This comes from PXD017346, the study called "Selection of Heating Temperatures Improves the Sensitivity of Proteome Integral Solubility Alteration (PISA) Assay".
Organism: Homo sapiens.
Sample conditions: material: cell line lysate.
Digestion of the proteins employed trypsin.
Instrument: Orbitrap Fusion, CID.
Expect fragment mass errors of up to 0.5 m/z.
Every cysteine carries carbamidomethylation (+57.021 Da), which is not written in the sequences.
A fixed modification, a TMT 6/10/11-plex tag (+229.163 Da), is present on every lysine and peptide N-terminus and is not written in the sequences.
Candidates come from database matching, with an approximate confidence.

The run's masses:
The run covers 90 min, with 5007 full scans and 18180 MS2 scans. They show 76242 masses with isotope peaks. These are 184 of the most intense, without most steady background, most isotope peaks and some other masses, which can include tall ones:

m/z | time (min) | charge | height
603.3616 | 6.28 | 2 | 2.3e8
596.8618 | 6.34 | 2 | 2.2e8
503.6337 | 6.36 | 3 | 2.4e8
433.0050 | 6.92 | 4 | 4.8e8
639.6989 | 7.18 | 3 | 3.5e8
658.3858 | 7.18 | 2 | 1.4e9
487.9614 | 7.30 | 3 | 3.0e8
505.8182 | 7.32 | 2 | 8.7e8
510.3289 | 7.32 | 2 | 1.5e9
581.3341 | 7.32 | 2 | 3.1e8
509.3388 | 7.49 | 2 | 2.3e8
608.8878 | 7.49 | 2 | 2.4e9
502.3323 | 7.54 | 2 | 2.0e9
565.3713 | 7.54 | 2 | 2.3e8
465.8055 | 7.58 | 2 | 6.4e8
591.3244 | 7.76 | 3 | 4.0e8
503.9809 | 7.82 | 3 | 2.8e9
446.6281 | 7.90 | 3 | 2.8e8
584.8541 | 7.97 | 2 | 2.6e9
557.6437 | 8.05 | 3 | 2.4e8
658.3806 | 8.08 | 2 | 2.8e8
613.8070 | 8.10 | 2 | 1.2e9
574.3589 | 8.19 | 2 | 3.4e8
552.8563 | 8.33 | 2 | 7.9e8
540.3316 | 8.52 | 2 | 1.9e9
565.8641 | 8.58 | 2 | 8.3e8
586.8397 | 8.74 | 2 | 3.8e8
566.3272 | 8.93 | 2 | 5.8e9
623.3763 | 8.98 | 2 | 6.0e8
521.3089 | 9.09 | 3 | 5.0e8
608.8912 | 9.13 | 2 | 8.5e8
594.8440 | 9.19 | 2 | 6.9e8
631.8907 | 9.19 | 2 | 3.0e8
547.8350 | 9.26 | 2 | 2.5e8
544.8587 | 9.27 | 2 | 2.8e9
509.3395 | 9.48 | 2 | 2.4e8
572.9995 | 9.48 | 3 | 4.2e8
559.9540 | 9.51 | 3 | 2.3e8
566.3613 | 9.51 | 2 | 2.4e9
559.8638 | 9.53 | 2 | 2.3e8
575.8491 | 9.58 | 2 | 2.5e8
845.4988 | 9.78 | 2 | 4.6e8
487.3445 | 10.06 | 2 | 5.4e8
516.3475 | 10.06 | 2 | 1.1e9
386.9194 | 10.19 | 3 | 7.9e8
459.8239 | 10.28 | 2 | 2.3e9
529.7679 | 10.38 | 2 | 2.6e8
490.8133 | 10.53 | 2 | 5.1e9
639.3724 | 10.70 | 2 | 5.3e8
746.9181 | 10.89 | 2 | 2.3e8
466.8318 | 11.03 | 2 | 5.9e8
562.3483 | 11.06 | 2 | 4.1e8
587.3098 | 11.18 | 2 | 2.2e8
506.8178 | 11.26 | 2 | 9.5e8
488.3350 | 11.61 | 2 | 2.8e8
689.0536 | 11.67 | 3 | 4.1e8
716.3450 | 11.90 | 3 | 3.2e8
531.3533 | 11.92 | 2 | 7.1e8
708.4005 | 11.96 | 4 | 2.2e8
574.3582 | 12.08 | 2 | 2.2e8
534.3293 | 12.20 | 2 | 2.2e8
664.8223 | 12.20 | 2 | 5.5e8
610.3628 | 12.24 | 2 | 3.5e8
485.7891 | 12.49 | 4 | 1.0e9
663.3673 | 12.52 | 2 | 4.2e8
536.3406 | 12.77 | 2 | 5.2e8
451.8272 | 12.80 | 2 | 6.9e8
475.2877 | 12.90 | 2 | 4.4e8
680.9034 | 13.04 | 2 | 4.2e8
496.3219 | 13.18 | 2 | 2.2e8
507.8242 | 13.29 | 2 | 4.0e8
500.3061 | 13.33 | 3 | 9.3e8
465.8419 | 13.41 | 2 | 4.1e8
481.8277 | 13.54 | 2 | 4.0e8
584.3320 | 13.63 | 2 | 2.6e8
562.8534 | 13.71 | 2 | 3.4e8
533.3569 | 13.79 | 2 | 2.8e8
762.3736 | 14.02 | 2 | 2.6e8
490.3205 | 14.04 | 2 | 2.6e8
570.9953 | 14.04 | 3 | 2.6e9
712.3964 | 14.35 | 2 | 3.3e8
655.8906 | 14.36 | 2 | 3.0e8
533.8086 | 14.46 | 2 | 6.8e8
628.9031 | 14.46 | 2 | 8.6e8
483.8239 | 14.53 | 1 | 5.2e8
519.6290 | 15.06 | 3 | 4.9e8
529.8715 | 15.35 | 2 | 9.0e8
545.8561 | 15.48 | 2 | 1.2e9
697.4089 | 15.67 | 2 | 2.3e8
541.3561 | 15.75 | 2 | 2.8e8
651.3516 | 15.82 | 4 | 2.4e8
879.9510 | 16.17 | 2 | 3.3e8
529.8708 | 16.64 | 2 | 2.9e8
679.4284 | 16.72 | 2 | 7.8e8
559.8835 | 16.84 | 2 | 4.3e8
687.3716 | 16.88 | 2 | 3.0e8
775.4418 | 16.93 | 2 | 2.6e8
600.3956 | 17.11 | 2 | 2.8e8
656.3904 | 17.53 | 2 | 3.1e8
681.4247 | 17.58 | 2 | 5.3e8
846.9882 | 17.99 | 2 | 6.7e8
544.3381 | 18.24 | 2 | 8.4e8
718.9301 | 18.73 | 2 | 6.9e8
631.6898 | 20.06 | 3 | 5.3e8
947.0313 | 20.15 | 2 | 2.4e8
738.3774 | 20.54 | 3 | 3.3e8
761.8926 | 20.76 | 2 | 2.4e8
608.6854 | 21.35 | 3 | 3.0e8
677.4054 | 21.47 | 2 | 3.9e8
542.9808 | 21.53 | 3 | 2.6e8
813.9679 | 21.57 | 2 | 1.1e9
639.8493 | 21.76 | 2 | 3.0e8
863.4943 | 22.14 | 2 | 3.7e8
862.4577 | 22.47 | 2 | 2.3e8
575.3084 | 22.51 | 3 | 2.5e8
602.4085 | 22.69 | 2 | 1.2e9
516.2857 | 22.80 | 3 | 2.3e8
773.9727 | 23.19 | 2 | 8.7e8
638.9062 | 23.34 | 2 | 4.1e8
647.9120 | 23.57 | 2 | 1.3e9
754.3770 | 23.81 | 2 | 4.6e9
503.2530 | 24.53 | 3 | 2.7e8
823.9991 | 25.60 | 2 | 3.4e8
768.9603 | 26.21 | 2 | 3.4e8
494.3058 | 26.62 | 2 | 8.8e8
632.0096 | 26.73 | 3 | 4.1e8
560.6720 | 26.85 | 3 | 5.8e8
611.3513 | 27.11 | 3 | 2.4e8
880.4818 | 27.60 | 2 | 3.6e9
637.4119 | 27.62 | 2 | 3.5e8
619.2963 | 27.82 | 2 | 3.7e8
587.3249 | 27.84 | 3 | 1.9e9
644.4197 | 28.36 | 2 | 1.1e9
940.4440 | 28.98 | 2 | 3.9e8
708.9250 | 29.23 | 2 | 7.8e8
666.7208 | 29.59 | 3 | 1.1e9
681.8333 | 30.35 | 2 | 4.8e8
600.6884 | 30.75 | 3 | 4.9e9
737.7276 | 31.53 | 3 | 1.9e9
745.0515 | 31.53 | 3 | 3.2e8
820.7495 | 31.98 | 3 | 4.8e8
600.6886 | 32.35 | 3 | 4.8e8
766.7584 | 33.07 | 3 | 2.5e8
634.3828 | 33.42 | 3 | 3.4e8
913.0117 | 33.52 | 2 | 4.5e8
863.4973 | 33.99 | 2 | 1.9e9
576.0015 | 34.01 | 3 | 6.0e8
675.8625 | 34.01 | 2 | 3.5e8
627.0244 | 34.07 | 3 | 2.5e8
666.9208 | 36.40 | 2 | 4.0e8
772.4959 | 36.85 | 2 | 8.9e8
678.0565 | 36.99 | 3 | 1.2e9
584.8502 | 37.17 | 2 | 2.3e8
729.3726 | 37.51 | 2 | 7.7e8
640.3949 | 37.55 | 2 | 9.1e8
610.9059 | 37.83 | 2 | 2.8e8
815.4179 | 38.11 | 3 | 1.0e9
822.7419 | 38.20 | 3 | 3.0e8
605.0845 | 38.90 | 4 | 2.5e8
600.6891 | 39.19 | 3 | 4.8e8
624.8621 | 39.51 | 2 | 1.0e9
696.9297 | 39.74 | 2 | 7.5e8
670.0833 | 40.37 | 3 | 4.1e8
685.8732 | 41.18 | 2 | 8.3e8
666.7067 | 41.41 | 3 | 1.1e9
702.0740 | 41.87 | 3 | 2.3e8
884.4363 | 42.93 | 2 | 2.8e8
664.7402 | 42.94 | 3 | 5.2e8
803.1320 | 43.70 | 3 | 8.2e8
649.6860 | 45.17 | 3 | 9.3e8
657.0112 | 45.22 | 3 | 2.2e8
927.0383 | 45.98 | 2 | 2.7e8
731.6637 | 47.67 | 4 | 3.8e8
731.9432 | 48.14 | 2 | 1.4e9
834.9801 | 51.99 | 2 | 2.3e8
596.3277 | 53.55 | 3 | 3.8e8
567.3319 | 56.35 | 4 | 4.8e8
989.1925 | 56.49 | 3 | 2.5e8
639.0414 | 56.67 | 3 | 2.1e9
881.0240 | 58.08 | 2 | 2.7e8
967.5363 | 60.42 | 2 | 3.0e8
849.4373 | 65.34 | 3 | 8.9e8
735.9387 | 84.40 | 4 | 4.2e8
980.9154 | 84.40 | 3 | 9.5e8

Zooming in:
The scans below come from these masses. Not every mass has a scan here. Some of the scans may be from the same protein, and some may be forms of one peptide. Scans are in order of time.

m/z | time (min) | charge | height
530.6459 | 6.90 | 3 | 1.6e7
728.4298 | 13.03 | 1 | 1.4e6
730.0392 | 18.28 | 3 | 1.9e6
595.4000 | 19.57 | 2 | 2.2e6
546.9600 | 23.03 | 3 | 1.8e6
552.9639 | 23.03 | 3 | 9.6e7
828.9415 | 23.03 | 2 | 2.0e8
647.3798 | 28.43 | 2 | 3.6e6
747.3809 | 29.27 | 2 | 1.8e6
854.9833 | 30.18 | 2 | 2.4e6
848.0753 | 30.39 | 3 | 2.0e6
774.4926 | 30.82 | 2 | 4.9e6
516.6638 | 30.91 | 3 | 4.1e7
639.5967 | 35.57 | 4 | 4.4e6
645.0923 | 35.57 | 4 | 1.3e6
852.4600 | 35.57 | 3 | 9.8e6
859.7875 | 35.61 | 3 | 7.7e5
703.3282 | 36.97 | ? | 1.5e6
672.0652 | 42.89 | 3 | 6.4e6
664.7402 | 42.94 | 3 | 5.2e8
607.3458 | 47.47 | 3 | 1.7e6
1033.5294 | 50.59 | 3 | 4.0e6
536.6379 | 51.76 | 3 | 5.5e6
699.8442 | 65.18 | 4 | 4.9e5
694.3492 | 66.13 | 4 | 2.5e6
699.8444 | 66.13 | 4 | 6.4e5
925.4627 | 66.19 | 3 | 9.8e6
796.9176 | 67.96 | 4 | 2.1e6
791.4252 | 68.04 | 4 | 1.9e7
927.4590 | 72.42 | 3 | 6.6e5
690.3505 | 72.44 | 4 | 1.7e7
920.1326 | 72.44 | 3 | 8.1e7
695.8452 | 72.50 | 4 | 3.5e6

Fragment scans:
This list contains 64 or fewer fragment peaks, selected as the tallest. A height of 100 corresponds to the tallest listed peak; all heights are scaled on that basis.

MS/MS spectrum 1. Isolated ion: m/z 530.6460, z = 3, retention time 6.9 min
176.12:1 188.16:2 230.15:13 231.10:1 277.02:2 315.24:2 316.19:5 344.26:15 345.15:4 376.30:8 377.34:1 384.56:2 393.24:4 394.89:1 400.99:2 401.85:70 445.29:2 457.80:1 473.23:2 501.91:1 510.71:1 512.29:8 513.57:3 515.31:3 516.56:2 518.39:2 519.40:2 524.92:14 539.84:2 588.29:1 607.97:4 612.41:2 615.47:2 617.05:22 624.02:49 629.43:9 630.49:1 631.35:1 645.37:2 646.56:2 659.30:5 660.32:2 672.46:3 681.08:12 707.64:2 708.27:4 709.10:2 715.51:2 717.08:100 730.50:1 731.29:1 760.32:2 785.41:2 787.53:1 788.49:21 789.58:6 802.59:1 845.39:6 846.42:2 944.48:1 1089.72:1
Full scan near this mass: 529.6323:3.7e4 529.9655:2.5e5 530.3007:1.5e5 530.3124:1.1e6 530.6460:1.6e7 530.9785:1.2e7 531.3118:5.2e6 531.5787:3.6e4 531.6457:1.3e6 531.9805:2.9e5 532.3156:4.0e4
Peak labels:
ion	m/z
a1	316.19
b1	344.26
y1	376.30
y1 13C	377.34
y5++	401.85
b7++	473.23
b3	512.29
y2-NH3	515.31
parent-H2O+++	524.92
b9++	607.97
y9++	624.02
y3-NH3	629.43
y3-NH3 13C	630.49
b4	659.30
b4 13C	660.32
b5	788.49
b5 13C	789.58
b6	845.39
b6 13C	846.42
b7	944.48
Match: NPAFEGVNRK
Probability: 99%

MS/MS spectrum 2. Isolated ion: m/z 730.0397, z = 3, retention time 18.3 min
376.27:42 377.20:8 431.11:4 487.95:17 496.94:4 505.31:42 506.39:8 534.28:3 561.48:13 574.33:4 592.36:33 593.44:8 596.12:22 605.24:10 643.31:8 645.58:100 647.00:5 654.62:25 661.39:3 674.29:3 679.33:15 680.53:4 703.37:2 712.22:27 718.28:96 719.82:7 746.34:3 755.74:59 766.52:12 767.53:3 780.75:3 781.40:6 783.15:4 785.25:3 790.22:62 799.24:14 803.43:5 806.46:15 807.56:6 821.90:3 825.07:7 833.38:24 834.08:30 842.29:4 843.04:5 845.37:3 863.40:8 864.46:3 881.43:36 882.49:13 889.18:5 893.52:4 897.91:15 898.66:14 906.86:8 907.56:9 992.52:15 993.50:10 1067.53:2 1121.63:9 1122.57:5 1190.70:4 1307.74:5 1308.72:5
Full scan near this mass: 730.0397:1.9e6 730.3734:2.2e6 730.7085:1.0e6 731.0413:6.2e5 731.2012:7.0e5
Peak labels:
ion	m/z
y1	376.27
y1 13C	377.20
y2	505.31
y2 13C	506.39
y8++	534.28
b8++	561.48
y3-H2O	574.33
y3	592.36
b9++	605.24
b10-H2O++	645.58
b10++	654.62
y4-H2O	661.39
y4	679.33
y4 13C	680.53
b11++	712.22
b12-H2O++	746.34
b12++	755.74
y5	766.52
y5 13C	767.53
b13++	799.24
b5	806.46
b5 13C	807.56
b14-H2O++	833.38
y6-H2O or y14++	863.40
y6	881.43
y6 13C	882.49
b6	893.52
b15-H2O++	897.91
b15++	906.86
b7	992.52
b7 13C	993.50
y8	1067.53
b8	1121.63
b8 13C	1122.57
b10	1307.74
Match: SFENVSVESVDSSSEK
Probability: 99%

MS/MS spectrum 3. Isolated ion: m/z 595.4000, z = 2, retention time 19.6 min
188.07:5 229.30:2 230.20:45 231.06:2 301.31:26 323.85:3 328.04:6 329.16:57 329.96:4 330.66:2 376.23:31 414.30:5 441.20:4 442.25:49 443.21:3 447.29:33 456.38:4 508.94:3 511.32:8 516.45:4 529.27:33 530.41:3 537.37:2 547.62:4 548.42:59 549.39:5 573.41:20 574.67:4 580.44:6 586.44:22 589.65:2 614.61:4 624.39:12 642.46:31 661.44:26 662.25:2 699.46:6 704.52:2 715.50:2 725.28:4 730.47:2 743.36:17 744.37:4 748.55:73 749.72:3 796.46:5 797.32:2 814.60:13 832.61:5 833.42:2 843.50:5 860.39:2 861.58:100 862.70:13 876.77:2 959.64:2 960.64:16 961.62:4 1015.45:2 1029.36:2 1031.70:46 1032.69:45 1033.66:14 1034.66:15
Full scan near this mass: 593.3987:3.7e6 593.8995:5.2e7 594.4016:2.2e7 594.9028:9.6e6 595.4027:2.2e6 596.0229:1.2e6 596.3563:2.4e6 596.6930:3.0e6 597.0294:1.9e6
Peak labels:
ion	m/z
a1	301.31
b1	329.16
y1	376.23
a2	414.30
b2	442.25
b2 13C	443.21
y2	447.29
b3-H2O	511.32
b3	529.27
y3	548.42
y3 13C	549.39
parent-H2O++	586.44
b4-H2O	624.39
b4	642.46
y4	661.44
y4 13C	662.25
a5	715.50
y5-H2O	730.47
b5	743.36
b5 13C	744.37
y5	748.55
y5 13C	749.72
b6-H2O	796.46
b6-H2O 13C	797.32
b6	814.60
y6-H2O	843.50
y6	861.58
y6 13C	862.70
Match: VLSITAK
Probability: 99%

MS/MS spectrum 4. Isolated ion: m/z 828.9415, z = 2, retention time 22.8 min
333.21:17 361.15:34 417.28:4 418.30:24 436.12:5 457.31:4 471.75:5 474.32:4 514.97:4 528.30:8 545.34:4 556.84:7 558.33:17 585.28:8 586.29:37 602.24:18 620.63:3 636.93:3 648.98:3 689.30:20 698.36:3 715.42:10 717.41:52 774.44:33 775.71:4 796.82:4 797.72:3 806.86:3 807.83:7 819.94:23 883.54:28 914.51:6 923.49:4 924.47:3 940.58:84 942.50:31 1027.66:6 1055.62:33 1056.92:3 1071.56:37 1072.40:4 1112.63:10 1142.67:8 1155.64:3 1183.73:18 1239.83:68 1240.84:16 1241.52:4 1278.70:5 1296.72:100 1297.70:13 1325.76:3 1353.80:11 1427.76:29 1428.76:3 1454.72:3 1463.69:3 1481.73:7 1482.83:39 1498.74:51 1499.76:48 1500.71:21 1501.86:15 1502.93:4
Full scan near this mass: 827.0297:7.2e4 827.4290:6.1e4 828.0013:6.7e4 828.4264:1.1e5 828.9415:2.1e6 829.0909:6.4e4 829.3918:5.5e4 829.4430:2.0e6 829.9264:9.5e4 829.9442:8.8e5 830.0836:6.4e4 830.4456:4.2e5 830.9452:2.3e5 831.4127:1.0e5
Peak labels:
ion	m/z
a1	333.21
b1	361.15
y3	417.28
b2	418.30
y4-NH3	457.31
y4	474.32
y5-NH3	528.30
y5	545.34
a4	558.33
y6-NH3	585.28
b4	586.29
y6	602.24
y14++	648.98
a5	689.30
y7-NH3	698.36
y7	715.42
b5	717.41
b6	774.44
parent-H2O++	819.94
y9	883.54
a8	914.51
y10-NH3	923.49
y10	940.58
b8	942.50
a9	1027.66
b9	1055.62
y11	1071.56
y11 13C	1072.40
b10	1112.63
y12	1142.67
a11	1155.64
b11	1183.73
y13	1239.83
y13 13C	1240.84
y14-H2O	1278.70
y14	1296.72
y14 13C	1297.70
a13	1325.76
b13	1353.80
b14	1482.83
Match: MGPAMGPALGAGIER
Probability: 99%

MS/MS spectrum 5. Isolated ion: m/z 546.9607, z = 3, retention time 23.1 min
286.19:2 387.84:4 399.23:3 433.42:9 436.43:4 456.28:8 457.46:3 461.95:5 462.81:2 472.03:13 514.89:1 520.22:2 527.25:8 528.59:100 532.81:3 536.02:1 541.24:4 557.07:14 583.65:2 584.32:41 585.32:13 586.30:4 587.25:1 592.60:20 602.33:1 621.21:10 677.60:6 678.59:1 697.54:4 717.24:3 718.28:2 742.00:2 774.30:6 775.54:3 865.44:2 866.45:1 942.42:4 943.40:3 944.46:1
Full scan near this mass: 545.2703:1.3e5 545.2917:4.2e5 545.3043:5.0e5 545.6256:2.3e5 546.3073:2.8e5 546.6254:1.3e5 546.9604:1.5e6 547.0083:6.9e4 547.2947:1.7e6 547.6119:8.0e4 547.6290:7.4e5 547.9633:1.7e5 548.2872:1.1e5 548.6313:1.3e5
Against scan 4, the neutral mass is about 18.01 Da lighter. The peaks in common include that scan's b5, b6 and b8. Shifted by that mass: scan 4's y3 to 399.23, y4 to 456.28, y5 to 527.25, y6 to 584.32, y9 to 865.44.
Peak labels:
ion	m/z
y2	286.19
y3	399.23
y9++	433.42
b7++	436.43
y4	456.28
y4 13C	457.46
y10++	461.95
b8++	472.03
y5	527.25
b9++	528.59
b10++	557.07
y6	584.32
y6 13C	585.32
b11++	592.60
b12++	621.21
b13++	677.60
b5	717.24
b6	774.30
y9	865.44
y9 13C	866.45
b8	942.42
Match: MGPAMGPALGAGIE(-h2o)R
Probability: 85%

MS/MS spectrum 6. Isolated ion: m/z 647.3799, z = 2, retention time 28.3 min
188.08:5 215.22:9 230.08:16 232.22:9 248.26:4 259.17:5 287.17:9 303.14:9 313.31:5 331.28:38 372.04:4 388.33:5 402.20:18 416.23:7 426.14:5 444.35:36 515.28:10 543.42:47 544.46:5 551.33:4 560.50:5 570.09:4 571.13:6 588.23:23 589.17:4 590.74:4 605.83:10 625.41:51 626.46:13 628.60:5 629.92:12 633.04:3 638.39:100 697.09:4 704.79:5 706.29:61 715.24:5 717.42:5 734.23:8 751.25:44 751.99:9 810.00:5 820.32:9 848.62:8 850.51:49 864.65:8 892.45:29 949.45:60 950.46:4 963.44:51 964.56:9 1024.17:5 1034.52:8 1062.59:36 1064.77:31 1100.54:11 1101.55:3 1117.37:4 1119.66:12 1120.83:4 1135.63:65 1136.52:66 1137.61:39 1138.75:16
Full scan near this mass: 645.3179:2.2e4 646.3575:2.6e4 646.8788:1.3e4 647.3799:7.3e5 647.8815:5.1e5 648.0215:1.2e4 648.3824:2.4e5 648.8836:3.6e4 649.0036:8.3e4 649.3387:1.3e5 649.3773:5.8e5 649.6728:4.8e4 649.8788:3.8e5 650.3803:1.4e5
Peak labels:
ion	m/z
y2-NH3	215.22
y2	232.22
a1	303.14
b1	331.28
y4	402.20
a2	416.23
b2	444.35
a3	515.28
b3	543.42
b3 13C	544.46
y5-NH3	571.13
y5	588.23
y5 13C	589.17
parent-H2O++	638.39
b4	706.29
y6-NH3	734.23
y6	751.25
y7	850.51
b5	892.45
b6	949.45
b6 13C	950.46
y8	963.44
y8 13C	964.56
a7	1034.52
b7	1062.59
b8	1119.66
b8 13C	1120.83
Match: TIVYWGIGR
Probability: 99%

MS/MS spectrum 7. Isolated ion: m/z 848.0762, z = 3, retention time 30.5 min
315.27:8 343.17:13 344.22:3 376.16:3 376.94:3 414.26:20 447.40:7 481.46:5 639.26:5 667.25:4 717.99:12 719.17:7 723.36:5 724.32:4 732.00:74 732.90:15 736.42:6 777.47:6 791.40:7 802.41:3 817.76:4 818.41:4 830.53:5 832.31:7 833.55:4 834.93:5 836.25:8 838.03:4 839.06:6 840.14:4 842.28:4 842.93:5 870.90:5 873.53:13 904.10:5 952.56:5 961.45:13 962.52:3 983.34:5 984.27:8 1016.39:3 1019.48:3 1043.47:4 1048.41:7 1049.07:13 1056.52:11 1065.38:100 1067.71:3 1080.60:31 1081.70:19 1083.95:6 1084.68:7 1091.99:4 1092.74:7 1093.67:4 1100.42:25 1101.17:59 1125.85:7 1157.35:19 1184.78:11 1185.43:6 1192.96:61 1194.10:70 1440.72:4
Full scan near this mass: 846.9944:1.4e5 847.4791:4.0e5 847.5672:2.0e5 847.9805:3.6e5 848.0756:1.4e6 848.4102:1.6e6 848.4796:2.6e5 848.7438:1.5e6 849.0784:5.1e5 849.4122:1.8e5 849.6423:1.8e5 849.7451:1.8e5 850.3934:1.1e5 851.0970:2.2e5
Peak labels:
ion	m/z
a1	315.27
b1	343.17
y1	376.16
b2	414.26
y2	447.40
b4	639.26
b10++	717.99
y4	736.42
b11++	791.40
b5	802.41
y12++	870.90
b13++	904.10
y13++	952.56
y6	961.45
y6 13C	962.52
b14++	984.27
y14++	1016.39
b15++	1048.41
y15++	1065.38
b16++	1083.95
y16++	1100.42
y10	1440.72
Match: IAPQYYDMSNFPQCEAK plus a sodium ion in place of a proton (+21.982 Da), site not determined
Probability: 90%

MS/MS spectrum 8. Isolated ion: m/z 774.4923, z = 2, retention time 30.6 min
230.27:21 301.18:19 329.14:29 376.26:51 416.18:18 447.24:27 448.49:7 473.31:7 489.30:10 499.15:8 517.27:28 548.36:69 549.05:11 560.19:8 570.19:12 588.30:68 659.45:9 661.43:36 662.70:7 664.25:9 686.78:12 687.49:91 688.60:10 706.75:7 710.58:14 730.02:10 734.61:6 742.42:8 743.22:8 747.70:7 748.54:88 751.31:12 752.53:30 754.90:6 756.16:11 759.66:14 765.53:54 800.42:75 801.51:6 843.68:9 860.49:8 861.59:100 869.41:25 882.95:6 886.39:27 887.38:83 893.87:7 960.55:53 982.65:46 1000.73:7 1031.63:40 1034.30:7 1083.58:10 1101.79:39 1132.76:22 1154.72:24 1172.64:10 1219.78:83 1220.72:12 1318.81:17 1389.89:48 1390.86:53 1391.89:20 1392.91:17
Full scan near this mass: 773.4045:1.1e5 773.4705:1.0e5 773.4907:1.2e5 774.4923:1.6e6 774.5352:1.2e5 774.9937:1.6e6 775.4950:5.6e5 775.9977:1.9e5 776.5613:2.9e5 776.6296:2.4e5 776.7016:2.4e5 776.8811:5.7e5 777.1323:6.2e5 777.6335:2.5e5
Relative to scan 3, the neutral mass is about 358.18 Da heavier. The peaks in common include that scan's b1, y1, y2, y3, y4, y5 and y6. Shifted by that mass: that scan's b2 to 800.42 (b6 here), b3 to 887.38 (b7 here), b4 to 1000.73 (b8 here), b5 to 1101.79 (b9 here), b6 to 1172.64 (b10 here).
Peak labels:
ion	m/z
a1	301.18
b1	329.14
y1	376.26
b2	416.18
y2	447.24
a3	489.30
b3-H2O	499.15
b3	517.27
y3	548.36
b4-H2O	570.19
b4	588.30
a5	659.45
y4	661.43
b5	687.49
b5 13C	688.60
y5	748.54
parent-H2O++	765.53
b6	800.42
b6 13C	801.51
y6	861.59
b7-H2O	869.41
b7	887.38
y7	960.55
b8-H2O	982.65
b8	1000.73
y8	1031.63
b9-H2O	1083.58
b9	1101.79
y9	1132.76
b10-H2O	1154.72
b10	1172.64
y10	1219.78
y10 13C	1220.72
Match: VSTAVLSITAK
Probability: 99%

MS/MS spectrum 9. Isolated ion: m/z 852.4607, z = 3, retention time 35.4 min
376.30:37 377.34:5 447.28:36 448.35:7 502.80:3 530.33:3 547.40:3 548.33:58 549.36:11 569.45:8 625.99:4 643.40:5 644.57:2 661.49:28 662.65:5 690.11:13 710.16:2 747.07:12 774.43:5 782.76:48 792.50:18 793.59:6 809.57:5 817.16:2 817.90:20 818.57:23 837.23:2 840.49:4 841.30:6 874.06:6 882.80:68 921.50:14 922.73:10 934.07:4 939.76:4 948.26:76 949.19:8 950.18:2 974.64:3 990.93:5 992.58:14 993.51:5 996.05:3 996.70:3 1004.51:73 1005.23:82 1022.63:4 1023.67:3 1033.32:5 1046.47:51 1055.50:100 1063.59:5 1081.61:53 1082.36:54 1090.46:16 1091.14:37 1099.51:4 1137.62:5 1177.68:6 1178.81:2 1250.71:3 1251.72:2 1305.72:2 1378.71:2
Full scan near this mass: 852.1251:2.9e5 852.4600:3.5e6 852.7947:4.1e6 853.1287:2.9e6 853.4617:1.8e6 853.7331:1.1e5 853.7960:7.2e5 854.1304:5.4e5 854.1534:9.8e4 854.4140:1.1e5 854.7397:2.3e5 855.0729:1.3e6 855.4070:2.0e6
Peak labels:
ion	m/z
y1	376.30
y1 13C	377.34
y2	447.28
y2 13C	448.35
y3-H2O	530.33
y3	548.33
y3 13C	549.36
b8++	569.45
b9++	625.99
y4-H2O	643.40
y4-H2O 13C	644.57
y4	661.49
y4 13C	662.65
b10++	690.11
b11++	747.07
b12++	782.76
y5	792.50
y5 13C	793.59
y13++	817.16
b13++	817.90
b14++	882.80
y6	921.50
b15++	948.26
y7	992.58
y7 13C	993.51
b16++ or b7-H2O	1004.51
b7	1022.63
b7 13C	1023.67
b17++	1055.50
y8	1063.59
b18-H2O++	1081.61
b18++	1090.46
b8	1137.62
y9	1177.68
y9 13C	1178.81
b9	1250.71
b9 13C	1251.72
y10	1305.72
b10	1378.71
Match: HQNLNSVDLQNAAEMLTAK
Probability: 99%

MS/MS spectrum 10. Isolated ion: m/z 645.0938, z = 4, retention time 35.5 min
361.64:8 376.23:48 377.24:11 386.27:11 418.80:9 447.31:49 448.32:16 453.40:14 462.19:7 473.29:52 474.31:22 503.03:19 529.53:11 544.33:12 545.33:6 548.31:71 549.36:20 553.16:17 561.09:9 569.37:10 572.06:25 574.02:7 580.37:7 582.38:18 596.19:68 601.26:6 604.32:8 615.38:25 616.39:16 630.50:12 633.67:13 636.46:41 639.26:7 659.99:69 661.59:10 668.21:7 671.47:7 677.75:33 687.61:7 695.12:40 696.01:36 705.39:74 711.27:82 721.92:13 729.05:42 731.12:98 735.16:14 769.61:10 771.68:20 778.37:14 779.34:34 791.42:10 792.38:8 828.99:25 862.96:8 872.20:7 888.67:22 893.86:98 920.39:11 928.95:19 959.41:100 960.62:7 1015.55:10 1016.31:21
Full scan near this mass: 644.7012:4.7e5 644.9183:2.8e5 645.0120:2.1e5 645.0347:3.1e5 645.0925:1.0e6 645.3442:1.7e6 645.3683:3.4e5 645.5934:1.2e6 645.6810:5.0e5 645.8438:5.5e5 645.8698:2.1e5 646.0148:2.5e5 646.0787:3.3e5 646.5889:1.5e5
Relative to scan 9, the neutral mass is about 21.99 Da heavier. The peaks in common include scan 9's y1, y2, y3 and y4. Shifted by that mass, divided by the ion's charge: that scan's b13++ to 828.99, b14++ to 893.86, b15++ to 959.41.
Peak labels:
ion	m/z
b4++	361.64
y1	376.23
y1 13C	377.24
b5++	418.80
y2	447.31
y2 13C	448.32
b6++	462.19
y3	548.31
y3 13C	549.36
y4	661.59
y12++	778.37
b13++	828.99
b14++	893.86
y15++	928.95
b15++	959.41
b16++	1015.55
Match: HQNLNSVDLQNAAEMLTAK plus a sodium ion in place of a proton (+21.982 Da), site not determined
Probability: 90%

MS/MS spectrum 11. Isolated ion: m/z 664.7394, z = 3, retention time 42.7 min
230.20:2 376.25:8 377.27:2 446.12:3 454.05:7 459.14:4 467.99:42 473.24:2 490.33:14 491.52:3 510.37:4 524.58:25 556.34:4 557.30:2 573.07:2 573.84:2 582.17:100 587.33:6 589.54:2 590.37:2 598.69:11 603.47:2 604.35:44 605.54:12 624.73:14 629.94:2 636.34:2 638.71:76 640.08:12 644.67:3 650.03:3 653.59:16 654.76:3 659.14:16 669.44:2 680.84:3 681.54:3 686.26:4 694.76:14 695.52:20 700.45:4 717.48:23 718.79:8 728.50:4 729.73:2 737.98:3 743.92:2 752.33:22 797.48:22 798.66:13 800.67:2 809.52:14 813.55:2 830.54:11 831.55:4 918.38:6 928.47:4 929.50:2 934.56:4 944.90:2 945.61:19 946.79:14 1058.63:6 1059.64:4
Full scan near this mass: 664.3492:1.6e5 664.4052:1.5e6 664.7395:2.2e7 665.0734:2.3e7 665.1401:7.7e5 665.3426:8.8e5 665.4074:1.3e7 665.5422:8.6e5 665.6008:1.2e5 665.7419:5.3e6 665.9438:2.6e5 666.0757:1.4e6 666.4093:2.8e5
Peak labels:
ion	m/z
y1	376.25
y1 13C	377.27
b6++	467.99
y2	490.33
y2 13C	491.52
b7++	524.58
b3	556.34
b3 13C	557.30
b8++	582.17
y3-NH3	587.33
y8++	598.69
y3	604.35
y3 13C	605.54
b9++	638.71
y9-H2O++	653.59
b4	669.44
b10++	694.76
y4-NH3	700.45
y4	717.48
y10++	718.79
b11++	752.33
b5	797.48
b5 13C	798.66
y5	830.54
y5 13C	831.55
b6	934.56
y6	945.61
y6 13C	946.79
y7	1058.63
y7 13C	1059.64
Match: LVNLQHLDLLNNK
Probability: 99%

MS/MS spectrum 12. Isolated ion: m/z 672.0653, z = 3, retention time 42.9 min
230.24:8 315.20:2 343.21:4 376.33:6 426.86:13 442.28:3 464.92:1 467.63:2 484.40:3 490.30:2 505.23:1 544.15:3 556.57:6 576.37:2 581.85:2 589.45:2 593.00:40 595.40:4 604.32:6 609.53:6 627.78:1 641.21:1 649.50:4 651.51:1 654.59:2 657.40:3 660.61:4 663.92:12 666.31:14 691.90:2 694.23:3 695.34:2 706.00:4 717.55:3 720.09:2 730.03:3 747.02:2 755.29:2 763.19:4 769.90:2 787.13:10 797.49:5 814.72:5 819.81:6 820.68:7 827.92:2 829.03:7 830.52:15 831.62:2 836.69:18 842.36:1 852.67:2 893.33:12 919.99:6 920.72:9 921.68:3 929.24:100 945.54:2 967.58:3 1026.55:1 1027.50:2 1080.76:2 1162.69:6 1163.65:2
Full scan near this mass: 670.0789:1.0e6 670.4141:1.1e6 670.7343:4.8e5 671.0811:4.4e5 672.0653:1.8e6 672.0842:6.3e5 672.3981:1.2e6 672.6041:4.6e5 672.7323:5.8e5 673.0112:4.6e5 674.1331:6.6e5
Peak labels: nothing assigned
Match: not identified

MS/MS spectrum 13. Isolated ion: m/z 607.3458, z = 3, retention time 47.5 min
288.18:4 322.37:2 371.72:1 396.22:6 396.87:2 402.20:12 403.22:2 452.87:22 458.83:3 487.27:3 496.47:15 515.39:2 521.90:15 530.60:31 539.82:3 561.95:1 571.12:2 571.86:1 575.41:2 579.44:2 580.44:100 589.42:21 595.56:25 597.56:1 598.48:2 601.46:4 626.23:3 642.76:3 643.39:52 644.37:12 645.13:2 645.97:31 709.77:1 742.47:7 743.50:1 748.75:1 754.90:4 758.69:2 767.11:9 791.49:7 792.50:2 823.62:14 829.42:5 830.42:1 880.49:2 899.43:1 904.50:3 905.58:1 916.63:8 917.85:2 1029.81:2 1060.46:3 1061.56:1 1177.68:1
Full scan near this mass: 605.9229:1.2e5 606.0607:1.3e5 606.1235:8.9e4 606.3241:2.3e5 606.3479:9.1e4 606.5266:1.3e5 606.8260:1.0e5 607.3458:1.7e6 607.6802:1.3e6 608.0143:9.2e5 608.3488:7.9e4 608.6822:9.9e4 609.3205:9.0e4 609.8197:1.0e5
Peak labels:
ion	m/z
y2	288.18
b5++	396.22
y3	402.20
y3 13C	403.22
b6++	452.87
y8++	458.83
b7-H2O++	487.27
b7++	496.47
b8++	539.82
b9-H2O++	580.44
parent-H2O+++	601.46
y5	643.39
b10++	645.97
y6	742.47
y6 13C	743.50
b12++	767.11
b5	791.49
b5 13C	792.50
b13++	823.62
y7	829.42
y7 13C	830.42
b6	904.50
b6 13C	905.58
y8	916.63
b9	1177.68
Match: ASQQFLSSVIQNLR
Probability: 99%

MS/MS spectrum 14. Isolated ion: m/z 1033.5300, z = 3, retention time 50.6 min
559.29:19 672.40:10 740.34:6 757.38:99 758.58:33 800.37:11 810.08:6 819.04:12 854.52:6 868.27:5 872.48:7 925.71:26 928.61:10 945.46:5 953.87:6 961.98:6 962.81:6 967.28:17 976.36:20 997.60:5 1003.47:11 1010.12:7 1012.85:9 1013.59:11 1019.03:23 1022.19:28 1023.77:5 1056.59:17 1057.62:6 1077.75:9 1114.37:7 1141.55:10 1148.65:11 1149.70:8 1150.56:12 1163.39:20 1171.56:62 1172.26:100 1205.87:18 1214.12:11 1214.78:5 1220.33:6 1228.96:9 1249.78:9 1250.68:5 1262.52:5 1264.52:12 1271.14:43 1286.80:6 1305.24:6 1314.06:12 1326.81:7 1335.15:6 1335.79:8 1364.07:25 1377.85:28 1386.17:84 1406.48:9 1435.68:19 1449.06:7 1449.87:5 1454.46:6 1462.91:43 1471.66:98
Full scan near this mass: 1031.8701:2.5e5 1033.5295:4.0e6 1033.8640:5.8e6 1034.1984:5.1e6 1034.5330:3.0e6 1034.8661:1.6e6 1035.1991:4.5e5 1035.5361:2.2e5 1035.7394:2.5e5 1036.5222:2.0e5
Peak labels: nothing assigned
Match: no confident match

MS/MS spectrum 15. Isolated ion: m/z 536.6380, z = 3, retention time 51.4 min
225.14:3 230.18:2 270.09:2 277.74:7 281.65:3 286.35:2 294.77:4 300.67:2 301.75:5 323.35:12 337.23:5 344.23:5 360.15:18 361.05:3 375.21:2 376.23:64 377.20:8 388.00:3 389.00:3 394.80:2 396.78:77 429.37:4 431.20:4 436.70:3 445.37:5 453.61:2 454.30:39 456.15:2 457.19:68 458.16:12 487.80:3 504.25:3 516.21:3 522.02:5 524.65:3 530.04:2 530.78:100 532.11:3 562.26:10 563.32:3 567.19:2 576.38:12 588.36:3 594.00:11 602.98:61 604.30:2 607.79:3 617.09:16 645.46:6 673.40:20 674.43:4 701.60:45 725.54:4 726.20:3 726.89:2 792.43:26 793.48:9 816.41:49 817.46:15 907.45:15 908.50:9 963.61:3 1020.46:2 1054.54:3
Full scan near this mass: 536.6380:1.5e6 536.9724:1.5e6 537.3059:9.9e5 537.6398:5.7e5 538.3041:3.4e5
Peak labels:
ion	m/z
y2++	281.65
y3++	323.35
b1	344.23
y1	376.23
y1 13C	377.20
y4++	396.78
a2	429.37
y5++	454.30
b2	457.19
b2 13C	458.16
parent-H2O+++	530.78
y2	562.26
y2 13C	563.32
y7++	576.38
b8++	617.09
y3	645.46
a4	673.40
y4	792.43
y4 13C	793.48
b5	816.41
b5 13C	817.46
y5	907.45
y5 13C	908.50
b6	963.61
y6	1054.54
Match: NLPFDFT(-h2o)WK
Probability: 90%

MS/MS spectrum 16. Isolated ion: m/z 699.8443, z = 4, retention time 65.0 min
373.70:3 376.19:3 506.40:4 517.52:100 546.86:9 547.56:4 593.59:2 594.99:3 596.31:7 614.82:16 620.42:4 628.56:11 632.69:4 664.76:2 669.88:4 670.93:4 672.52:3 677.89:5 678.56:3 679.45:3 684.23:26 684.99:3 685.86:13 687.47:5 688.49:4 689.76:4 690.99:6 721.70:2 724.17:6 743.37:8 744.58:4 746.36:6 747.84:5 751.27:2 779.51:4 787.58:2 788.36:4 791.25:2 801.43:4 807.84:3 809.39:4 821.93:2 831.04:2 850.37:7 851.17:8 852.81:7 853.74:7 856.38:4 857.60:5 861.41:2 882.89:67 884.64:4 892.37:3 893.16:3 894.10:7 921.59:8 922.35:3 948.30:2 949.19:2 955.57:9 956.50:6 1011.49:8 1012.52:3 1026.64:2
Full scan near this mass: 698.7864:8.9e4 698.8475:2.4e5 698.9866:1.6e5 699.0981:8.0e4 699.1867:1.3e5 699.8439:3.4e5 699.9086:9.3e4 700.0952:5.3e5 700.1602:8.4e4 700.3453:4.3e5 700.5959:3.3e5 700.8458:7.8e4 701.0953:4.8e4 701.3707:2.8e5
Peak labels: nothing assigned
Match: unknown

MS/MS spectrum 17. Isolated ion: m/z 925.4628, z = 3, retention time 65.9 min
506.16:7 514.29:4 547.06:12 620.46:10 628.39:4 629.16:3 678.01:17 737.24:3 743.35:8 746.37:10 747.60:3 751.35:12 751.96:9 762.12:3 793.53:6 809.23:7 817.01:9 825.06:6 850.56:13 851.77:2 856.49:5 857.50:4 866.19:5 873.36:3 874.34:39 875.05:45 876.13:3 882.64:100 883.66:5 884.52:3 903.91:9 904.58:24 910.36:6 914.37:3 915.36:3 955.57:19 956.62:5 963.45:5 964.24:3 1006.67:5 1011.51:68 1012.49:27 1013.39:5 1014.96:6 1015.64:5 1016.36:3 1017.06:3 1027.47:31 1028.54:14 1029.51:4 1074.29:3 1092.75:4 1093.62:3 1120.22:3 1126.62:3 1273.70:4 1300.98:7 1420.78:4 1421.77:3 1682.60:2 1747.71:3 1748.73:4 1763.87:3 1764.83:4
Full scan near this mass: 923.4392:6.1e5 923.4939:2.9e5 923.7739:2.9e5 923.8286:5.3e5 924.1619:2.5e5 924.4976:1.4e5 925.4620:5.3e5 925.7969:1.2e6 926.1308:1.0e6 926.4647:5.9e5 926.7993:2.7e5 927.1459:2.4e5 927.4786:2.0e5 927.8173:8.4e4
Peak labels:
ion	m/z
b8++	547.06
b9++	620.46
b4	628.39
b10++ or y17+++	678.01
b5	743.35
y6	746.37
b11++	751.35
b12++	825.06
b6	856.49
b13-H2O++	873.36
b13++	882.64
y15++	910.36
y8	914.37
b7	955.57
b7 13C	956.62
y9	1011.51
y9 13C	1012.49
b16++	1014.96
b8	1092.75
b8 13C	1093.62
y10	1126.62
y11	1273.70
y12	1420.78
y12 13C	1421.77
y14	1682.60
b13	1763.87
b13 13C	1764.83
Match: LGIDDLVHFDFM(ox)DPPAPETLMR
Probability: 99%

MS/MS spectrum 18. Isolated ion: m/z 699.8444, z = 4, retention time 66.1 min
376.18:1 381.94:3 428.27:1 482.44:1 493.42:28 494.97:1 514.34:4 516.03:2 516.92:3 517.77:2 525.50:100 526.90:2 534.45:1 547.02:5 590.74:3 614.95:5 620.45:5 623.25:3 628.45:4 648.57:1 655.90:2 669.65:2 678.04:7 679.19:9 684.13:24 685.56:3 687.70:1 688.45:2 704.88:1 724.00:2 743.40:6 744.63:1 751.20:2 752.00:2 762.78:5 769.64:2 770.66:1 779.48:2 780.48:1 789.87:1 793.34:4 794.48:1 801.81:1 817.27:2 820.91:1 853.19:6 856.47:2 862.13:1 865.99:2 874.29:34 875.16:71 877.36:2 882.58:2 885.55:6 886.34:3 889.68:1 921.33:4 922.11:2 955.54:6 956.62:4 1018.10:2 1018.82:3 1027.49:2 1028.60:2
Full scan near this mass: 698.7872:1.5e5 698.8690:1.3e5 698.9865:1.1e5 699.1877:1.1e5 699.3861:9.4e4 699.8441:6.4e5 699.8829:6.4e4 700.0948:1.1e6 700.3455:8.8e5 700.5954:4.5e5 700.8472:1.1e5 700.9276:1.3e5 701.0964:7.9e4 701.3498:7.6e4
Relative to scan 17, the neutral mass is about 21.98 Da heavier. The peaks in common include that scan's b4, b5, b7, b8++ and b9++. Moved by the same mass, divided by the ion's charge: that scan's y15++ to 921.33.
Peak labels:
ion	m/z
y9++	514.34
b8++	547.02
b9++	620.45
b4	628.45
b10++	678.04
b5	743.40
y14++	853.19
b13++	885.55
y15++	921.33
b7	955.54
b7 13C	956.62
b16++	1018.10
Match: LGIDDLVHFDFMDPPAPETLM(ox)R plus a sodium ion in place of a proton (+21.982 Da), site not determined
Probability: 90%

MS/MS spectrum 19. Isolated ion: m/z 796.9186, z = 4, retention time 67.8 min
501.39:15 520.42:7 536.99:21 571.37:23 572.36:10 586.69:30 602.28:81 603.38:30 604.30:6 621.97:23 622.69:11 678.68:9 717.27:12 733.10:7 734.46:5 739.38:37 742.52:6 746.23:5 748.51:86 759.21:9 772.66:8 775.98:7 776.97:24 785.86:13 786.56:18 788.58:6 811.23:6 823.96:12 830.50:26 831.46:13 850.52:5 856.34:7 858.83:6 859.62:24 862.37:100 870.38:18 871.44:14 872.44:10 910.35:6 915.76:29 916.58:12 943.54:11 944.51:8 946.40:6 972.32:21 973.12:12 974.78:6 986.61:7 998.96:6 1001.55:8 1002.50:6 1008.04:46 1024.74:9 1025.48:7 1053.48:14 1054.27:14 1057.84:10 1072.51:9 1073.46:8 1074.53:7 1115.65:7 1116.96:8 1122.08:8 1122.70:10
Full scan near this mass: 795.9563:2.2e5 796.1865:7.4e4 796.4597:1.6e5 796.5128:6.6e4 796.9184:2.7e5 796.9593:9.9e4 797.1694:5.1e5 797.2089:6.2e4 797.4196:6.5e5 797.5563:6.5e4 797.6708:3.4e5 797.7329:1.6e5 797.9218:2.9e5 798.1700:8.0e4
Peak labels:
ion	m/z
b3	571.37
b3 13C	572.36
y6	602.28
y6 13C	603.38
y7	717.27
y23+++	772.66
y8	830.50
y8 13C	831.46
y17++	858.83
b6	870.38
y18++	915.76
y9	943.54
y9 13C	944.51
b7	1001.55
b7 13C	1002.50
b18++	1024.74
b19++	1053.48
b8	1072.51
b8 13C	1073.46
Match: DLLPSDMAVALLEAQAGTGHIIDPATSAR with a sodium ion in place of a proton (+21.982 Da) (unlocalised)
Probability: 40%

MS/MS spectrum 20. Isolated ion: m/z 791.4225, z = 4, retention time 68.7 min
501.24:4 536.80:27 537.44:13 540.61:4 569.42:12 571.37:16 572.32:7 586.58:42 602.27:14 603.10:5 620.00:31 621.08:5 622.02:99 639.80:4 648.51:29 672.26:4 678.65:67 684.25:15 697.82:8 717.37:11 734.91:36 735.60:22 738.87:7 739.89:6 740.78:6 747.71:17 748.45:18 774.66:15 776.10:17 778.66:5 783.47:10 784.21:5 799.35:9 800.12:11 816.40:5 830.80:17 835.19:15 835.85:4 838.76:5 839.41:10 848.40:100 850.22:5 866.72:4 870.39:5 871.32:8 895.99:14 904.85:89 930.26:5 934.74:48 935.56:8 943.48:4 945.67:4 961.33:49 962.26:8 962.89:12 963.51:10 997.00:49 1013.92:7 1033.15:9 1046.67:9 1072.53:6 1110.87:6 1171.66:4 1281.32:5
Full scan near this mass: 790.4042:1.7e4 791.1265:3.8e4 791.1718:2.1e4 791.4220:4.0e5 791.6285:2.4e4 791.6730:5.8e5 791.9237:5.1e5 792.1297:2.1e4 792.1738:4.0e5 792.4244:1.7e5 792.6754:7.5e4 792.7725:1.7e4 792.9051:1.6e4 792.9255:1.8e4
Peak labels:
ion	m/z
y11++	569.42
b3	571.37
b3 13C	572.32
b9++	586.58
y6	602.27
y6 13C	603.10
y12++	620.00
b10++	622.02
y13++	648.51
b11++	678.65
y14++	684.25
y21+++	697.82
y7	717.37
y15++	747.71
y16++	783.47
b14++	835.19
y17++	848.40
b6	870.39
y18++	904.85
b16++	934.74
y9	943.48
y19++	961.33
b17++	962.89
y20++	997.00
b19-H2O++	1033.15
b8	1072.53
b20++	1110.87
b9	1171.66
b23++	1281.32
Match: DLLPSDMAVALLEAQAGTGHIIDPATSAR
Probability: 99%

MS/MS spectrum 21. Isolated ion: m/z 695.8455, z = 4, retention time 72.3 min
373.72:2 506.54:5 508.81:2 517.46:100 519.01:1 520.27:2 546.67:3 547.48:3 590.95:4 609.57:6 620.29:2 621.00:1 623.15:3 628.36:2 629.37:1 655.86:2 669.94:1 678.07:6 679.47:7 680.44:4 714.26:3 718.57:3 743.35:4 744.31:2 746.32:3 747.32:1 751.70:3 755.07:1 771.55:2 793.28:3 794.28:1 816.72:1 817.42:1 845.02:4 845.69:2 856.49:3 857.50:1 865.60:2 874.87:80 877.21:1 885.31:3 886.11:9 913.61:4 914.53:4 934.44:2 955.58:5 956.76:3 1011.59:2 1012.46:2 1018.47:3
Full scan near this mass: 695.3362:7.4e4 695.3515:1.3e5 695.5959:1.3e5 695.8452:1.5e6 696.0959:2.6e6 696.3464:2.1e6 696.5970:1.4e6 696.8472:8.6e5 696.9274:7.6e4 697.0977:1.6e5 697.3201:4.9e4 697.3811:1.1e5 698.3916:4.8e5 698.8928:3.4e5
Relative to scan 18, the neutral mass is about 16.00 Da lighter. Shared peaks include scan 18's b4, b5 and b7. Shifted by that mass, divided by the ion's charge: that scan's y14++ to 845.02, y15++ to 913.61.
Peak labels:
ion	m/z
b4	628.36
b4 13C	629.37
b5	743.35
b5 13C	744.31
y6	746.32
y6 13C	747.32
y13++	771.55
y14++	845.02
b6	856.49
b6 13C	857.50
y15++	913.61
b7	955.58
b7 13C	956.76
y9	1011.59
y9 13C	1012.46
Match: LGIDDLVHFDFMDPPAPETLMR and a sodium ion in place of a proton (+21.982 Da), position not fixed by the fragments
Probability: 90%

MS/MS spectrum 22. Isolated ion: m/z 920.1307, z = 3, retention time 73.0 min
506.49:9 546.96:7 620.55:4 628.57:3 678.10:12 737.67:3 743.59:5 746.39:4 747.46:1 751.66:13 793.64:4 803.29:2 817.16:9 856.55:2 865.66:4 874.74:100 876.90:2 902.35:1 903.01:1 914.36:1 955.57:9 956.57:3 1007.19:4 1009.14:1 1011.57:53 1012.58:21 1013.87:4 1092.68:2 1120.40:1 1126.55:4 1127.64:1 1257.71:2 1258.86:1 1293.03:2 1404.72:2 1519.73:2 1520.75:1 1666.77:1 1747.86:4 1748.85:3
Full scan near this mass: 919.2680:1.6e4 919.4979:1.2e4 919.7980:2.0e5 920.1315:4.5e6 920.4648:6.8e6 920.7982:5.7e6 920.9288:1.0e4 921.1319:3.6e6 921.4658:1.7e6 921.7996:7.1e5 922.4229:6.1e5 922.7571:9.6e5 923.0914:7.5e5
Compared with scan 17, this peptide measures about 16.00 Da lighter. Shared peaks include that scan's b6, b7, b8, b8++, b11++, y6, y9 and y10. Moved by the same mass, divided by the ion's charge: that scan's b12++ to 817.16, b13 to 1747.86, b13++ to 874.74, b16++ to 1007.19, y11 to 1257.71.
Peak labels:
ion	m/z
y9++	506.49
b8++	546.96
b4	628.57
b10++	678.10
y6	746.39
y6 13C	747.46
b11++	751.66
b12++	817.16
b6	856.55
b13-H2O++	865.66
b13++	874.74
b7	955.57
b7 13C	956.57
b16++	1007.19
y9	1011.57
y9 13C	1012.58
b8	1092.68
y10	1126.55
y10 13C	1127.64
y11	1257.71
y11 13C	1258.86
y12	1404.72
y13	1519.73
y13 13C	1520.75
y14	1666.77
b13	1747.86
b13 13C	1748.85
Match: LGIDDLVHFDFMDPPAPETLMR
Probability: 99%

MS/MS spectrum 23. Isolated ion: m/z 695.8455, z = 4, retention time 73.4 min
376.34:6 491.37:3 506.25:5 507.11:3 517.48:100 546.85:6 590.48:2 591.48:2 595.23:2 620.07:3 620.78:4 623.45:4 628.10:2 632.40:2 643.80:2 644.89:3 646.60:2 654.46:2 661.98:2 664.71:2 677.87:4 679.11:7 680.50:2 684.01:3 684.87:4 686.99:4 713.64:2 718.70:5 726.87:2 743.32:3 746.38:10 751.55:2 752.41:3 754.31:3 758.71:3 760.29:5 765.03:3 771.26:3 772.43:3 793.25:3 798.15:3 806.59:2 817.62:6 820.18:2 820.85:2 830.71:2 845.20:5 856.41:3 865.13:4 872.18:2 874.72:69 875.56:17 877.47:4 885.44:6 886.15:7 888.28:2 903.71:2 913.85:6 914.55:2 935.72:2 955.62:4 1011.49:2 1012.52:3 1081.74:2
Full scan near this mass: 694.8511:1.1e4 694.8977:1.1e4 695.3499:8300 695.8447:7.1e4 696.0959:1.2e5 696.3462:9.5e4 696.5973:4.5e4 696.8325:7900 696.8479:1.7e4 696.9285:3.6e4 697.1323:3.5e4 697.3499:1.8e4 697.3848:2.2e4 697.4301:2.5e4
Same precursor as scan 21. The peaks in common include scan 21's b6, b7, y6 and y9.
Peak labels:
ion	m/z
y6	746.38
b6	856.41
b7	955.62
y9	1011.49
Match: LGIDDLVHFDFMDPPAPETLMR and a sodium ion in place of a proton (+21.982 Da), position not fixed by the fragments
Probability: 90%

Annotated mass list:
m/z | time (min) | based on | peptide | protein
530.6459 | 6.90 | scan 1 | NPAFEGVNRK | ARHGAP29
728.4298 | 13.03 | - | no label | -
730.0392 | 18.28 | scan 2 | SFENVSVESVDSSSEK | ARHGAP29
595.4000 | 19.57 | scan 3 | VLSITAK | PSMD1
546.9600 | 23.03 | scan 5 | MGPAMGPALGAGIE(-h2o)R | HNRNPM
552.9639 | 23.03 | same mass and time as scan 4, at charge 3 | MGPAMGPALGAGIER | HNRNPM
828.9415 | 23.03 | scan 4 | MGPAMGPALGAGIER | HNRNPM
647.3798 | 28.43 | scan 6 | TIVYWGIGR | MSH6
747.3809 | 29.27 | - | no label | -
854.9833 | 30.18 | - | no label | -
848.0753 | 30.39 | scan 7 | IAPQYYDMSNFPQCEAK with a sodium ion in place of a proton (+21.982 Da); the site is not settled | DHX15
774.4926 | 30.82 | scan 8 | VSTAVLSITAK | PSMD1
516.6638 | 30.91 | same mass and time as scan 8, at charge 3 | VSTAVLSITAK | PSMD1
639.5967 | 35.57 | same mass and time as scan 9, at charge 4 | HQNLNSVDLQNAAEMLTAK | ARHGAP29
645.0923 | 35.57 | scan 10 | HQNLNSVDLQNAAEMLTAK and a sodium ion in place of a proton (+21.982 Da), position not fixed by the fragments | ARHGAP29
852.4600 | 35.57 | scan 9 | HQNLNSVDLQNAAEMLTAK | ARHGAP29
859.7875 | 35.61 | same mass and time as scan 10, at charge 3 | HQNLNSVDLQNAAEMLTAK and a sodium ion in place of a proton (+21.982 Da), position not fixed by the fragments | ARHGAP29
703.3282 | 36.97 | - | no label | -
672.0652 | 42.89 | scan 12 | no label | -
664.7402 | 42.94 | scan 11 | LVNLQHLDLLNNK | LRRC59
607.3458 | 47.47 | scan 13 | ASQQFLSSVIQNLR | PSMD1
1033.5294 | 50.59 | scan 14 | no label | -
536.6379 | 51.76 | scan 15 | NLPFDFT(-h2o)WK | HNRNPM
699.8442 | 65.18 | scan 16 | no label | -
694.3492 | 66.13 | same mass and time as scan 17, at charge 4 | LGIDDLVHFDFM(ox)DPPAPETLMR | DHX15
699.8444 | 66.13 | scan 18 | LGIDDLVHFDFMDPPAPETLM(ox)R and a sodium ion in place of a proton (+21.982 Da), position not fixed by the fragments | DHX15
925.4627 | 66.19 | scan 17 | LGIDDLVHFDFM(ox)DPPAPETLMR | DHX15
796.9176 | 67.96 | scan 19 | DLLPSDMAVALLEAQAGTGHIIDPATSAR, carrying a sodium ion in place of a proton (+21.982 Da) at an undetermined site (only a guess) | PLEC, if the peptide is right
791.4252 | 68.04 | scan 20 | DLLPSDMAVALLEAQAGTGHIIDPATSAR | PLEC
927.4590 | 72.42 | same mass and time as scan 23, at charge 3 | LGIDDLVHFDFMDPPAPETLMR and a sodium ion in place of a proton (+21.982 Da), position not fixed by the fragments | DHX15
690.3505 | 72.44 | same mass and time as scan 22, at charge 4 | LGIDDLVHFDFMDPPAPETLMR | DHX15
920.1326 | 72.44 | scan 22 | LGIDDLVHFDFMDPPAPETLMR | DHX15
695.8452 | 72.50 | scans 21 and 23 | LGIDDLVHFDFMDPPAPETLMR and a sodium ion in place of a proton (+21.982 Da), position not fixed by the fragments | DHX15

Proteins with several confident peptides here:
- Scans 1, 2, 9 and 10: 3 peptides of Rho GTPase-activating protein 29 (ARHGAP29, Q52LW3). These scans cover residues 93-111, 171-186 and 1050-1059 of its 1261 residues.
- Scans 3, 8 and 13: 3 peptides of 26S proteasome non-ATPase regulatory subunit 1 (PSMD1, Q99460). These scans cover residues 256-269 and 828-838 of its 953 residues.
- Scans 4, 5 and 15: 2 peptides of Heterogeneous nuclear ribonucleoprotein M (HNRNPM, P52272). These scans cover residues 592-606 and 659-667 of its 730 residues.
- Scans 7, 17, 18, 21, 22 and 23: 2 peptides of ATP-dependent RNA helicase DHX15 (DHX15, O43143). These scans cover residues 517-538 and 761-777 of its 795 residues.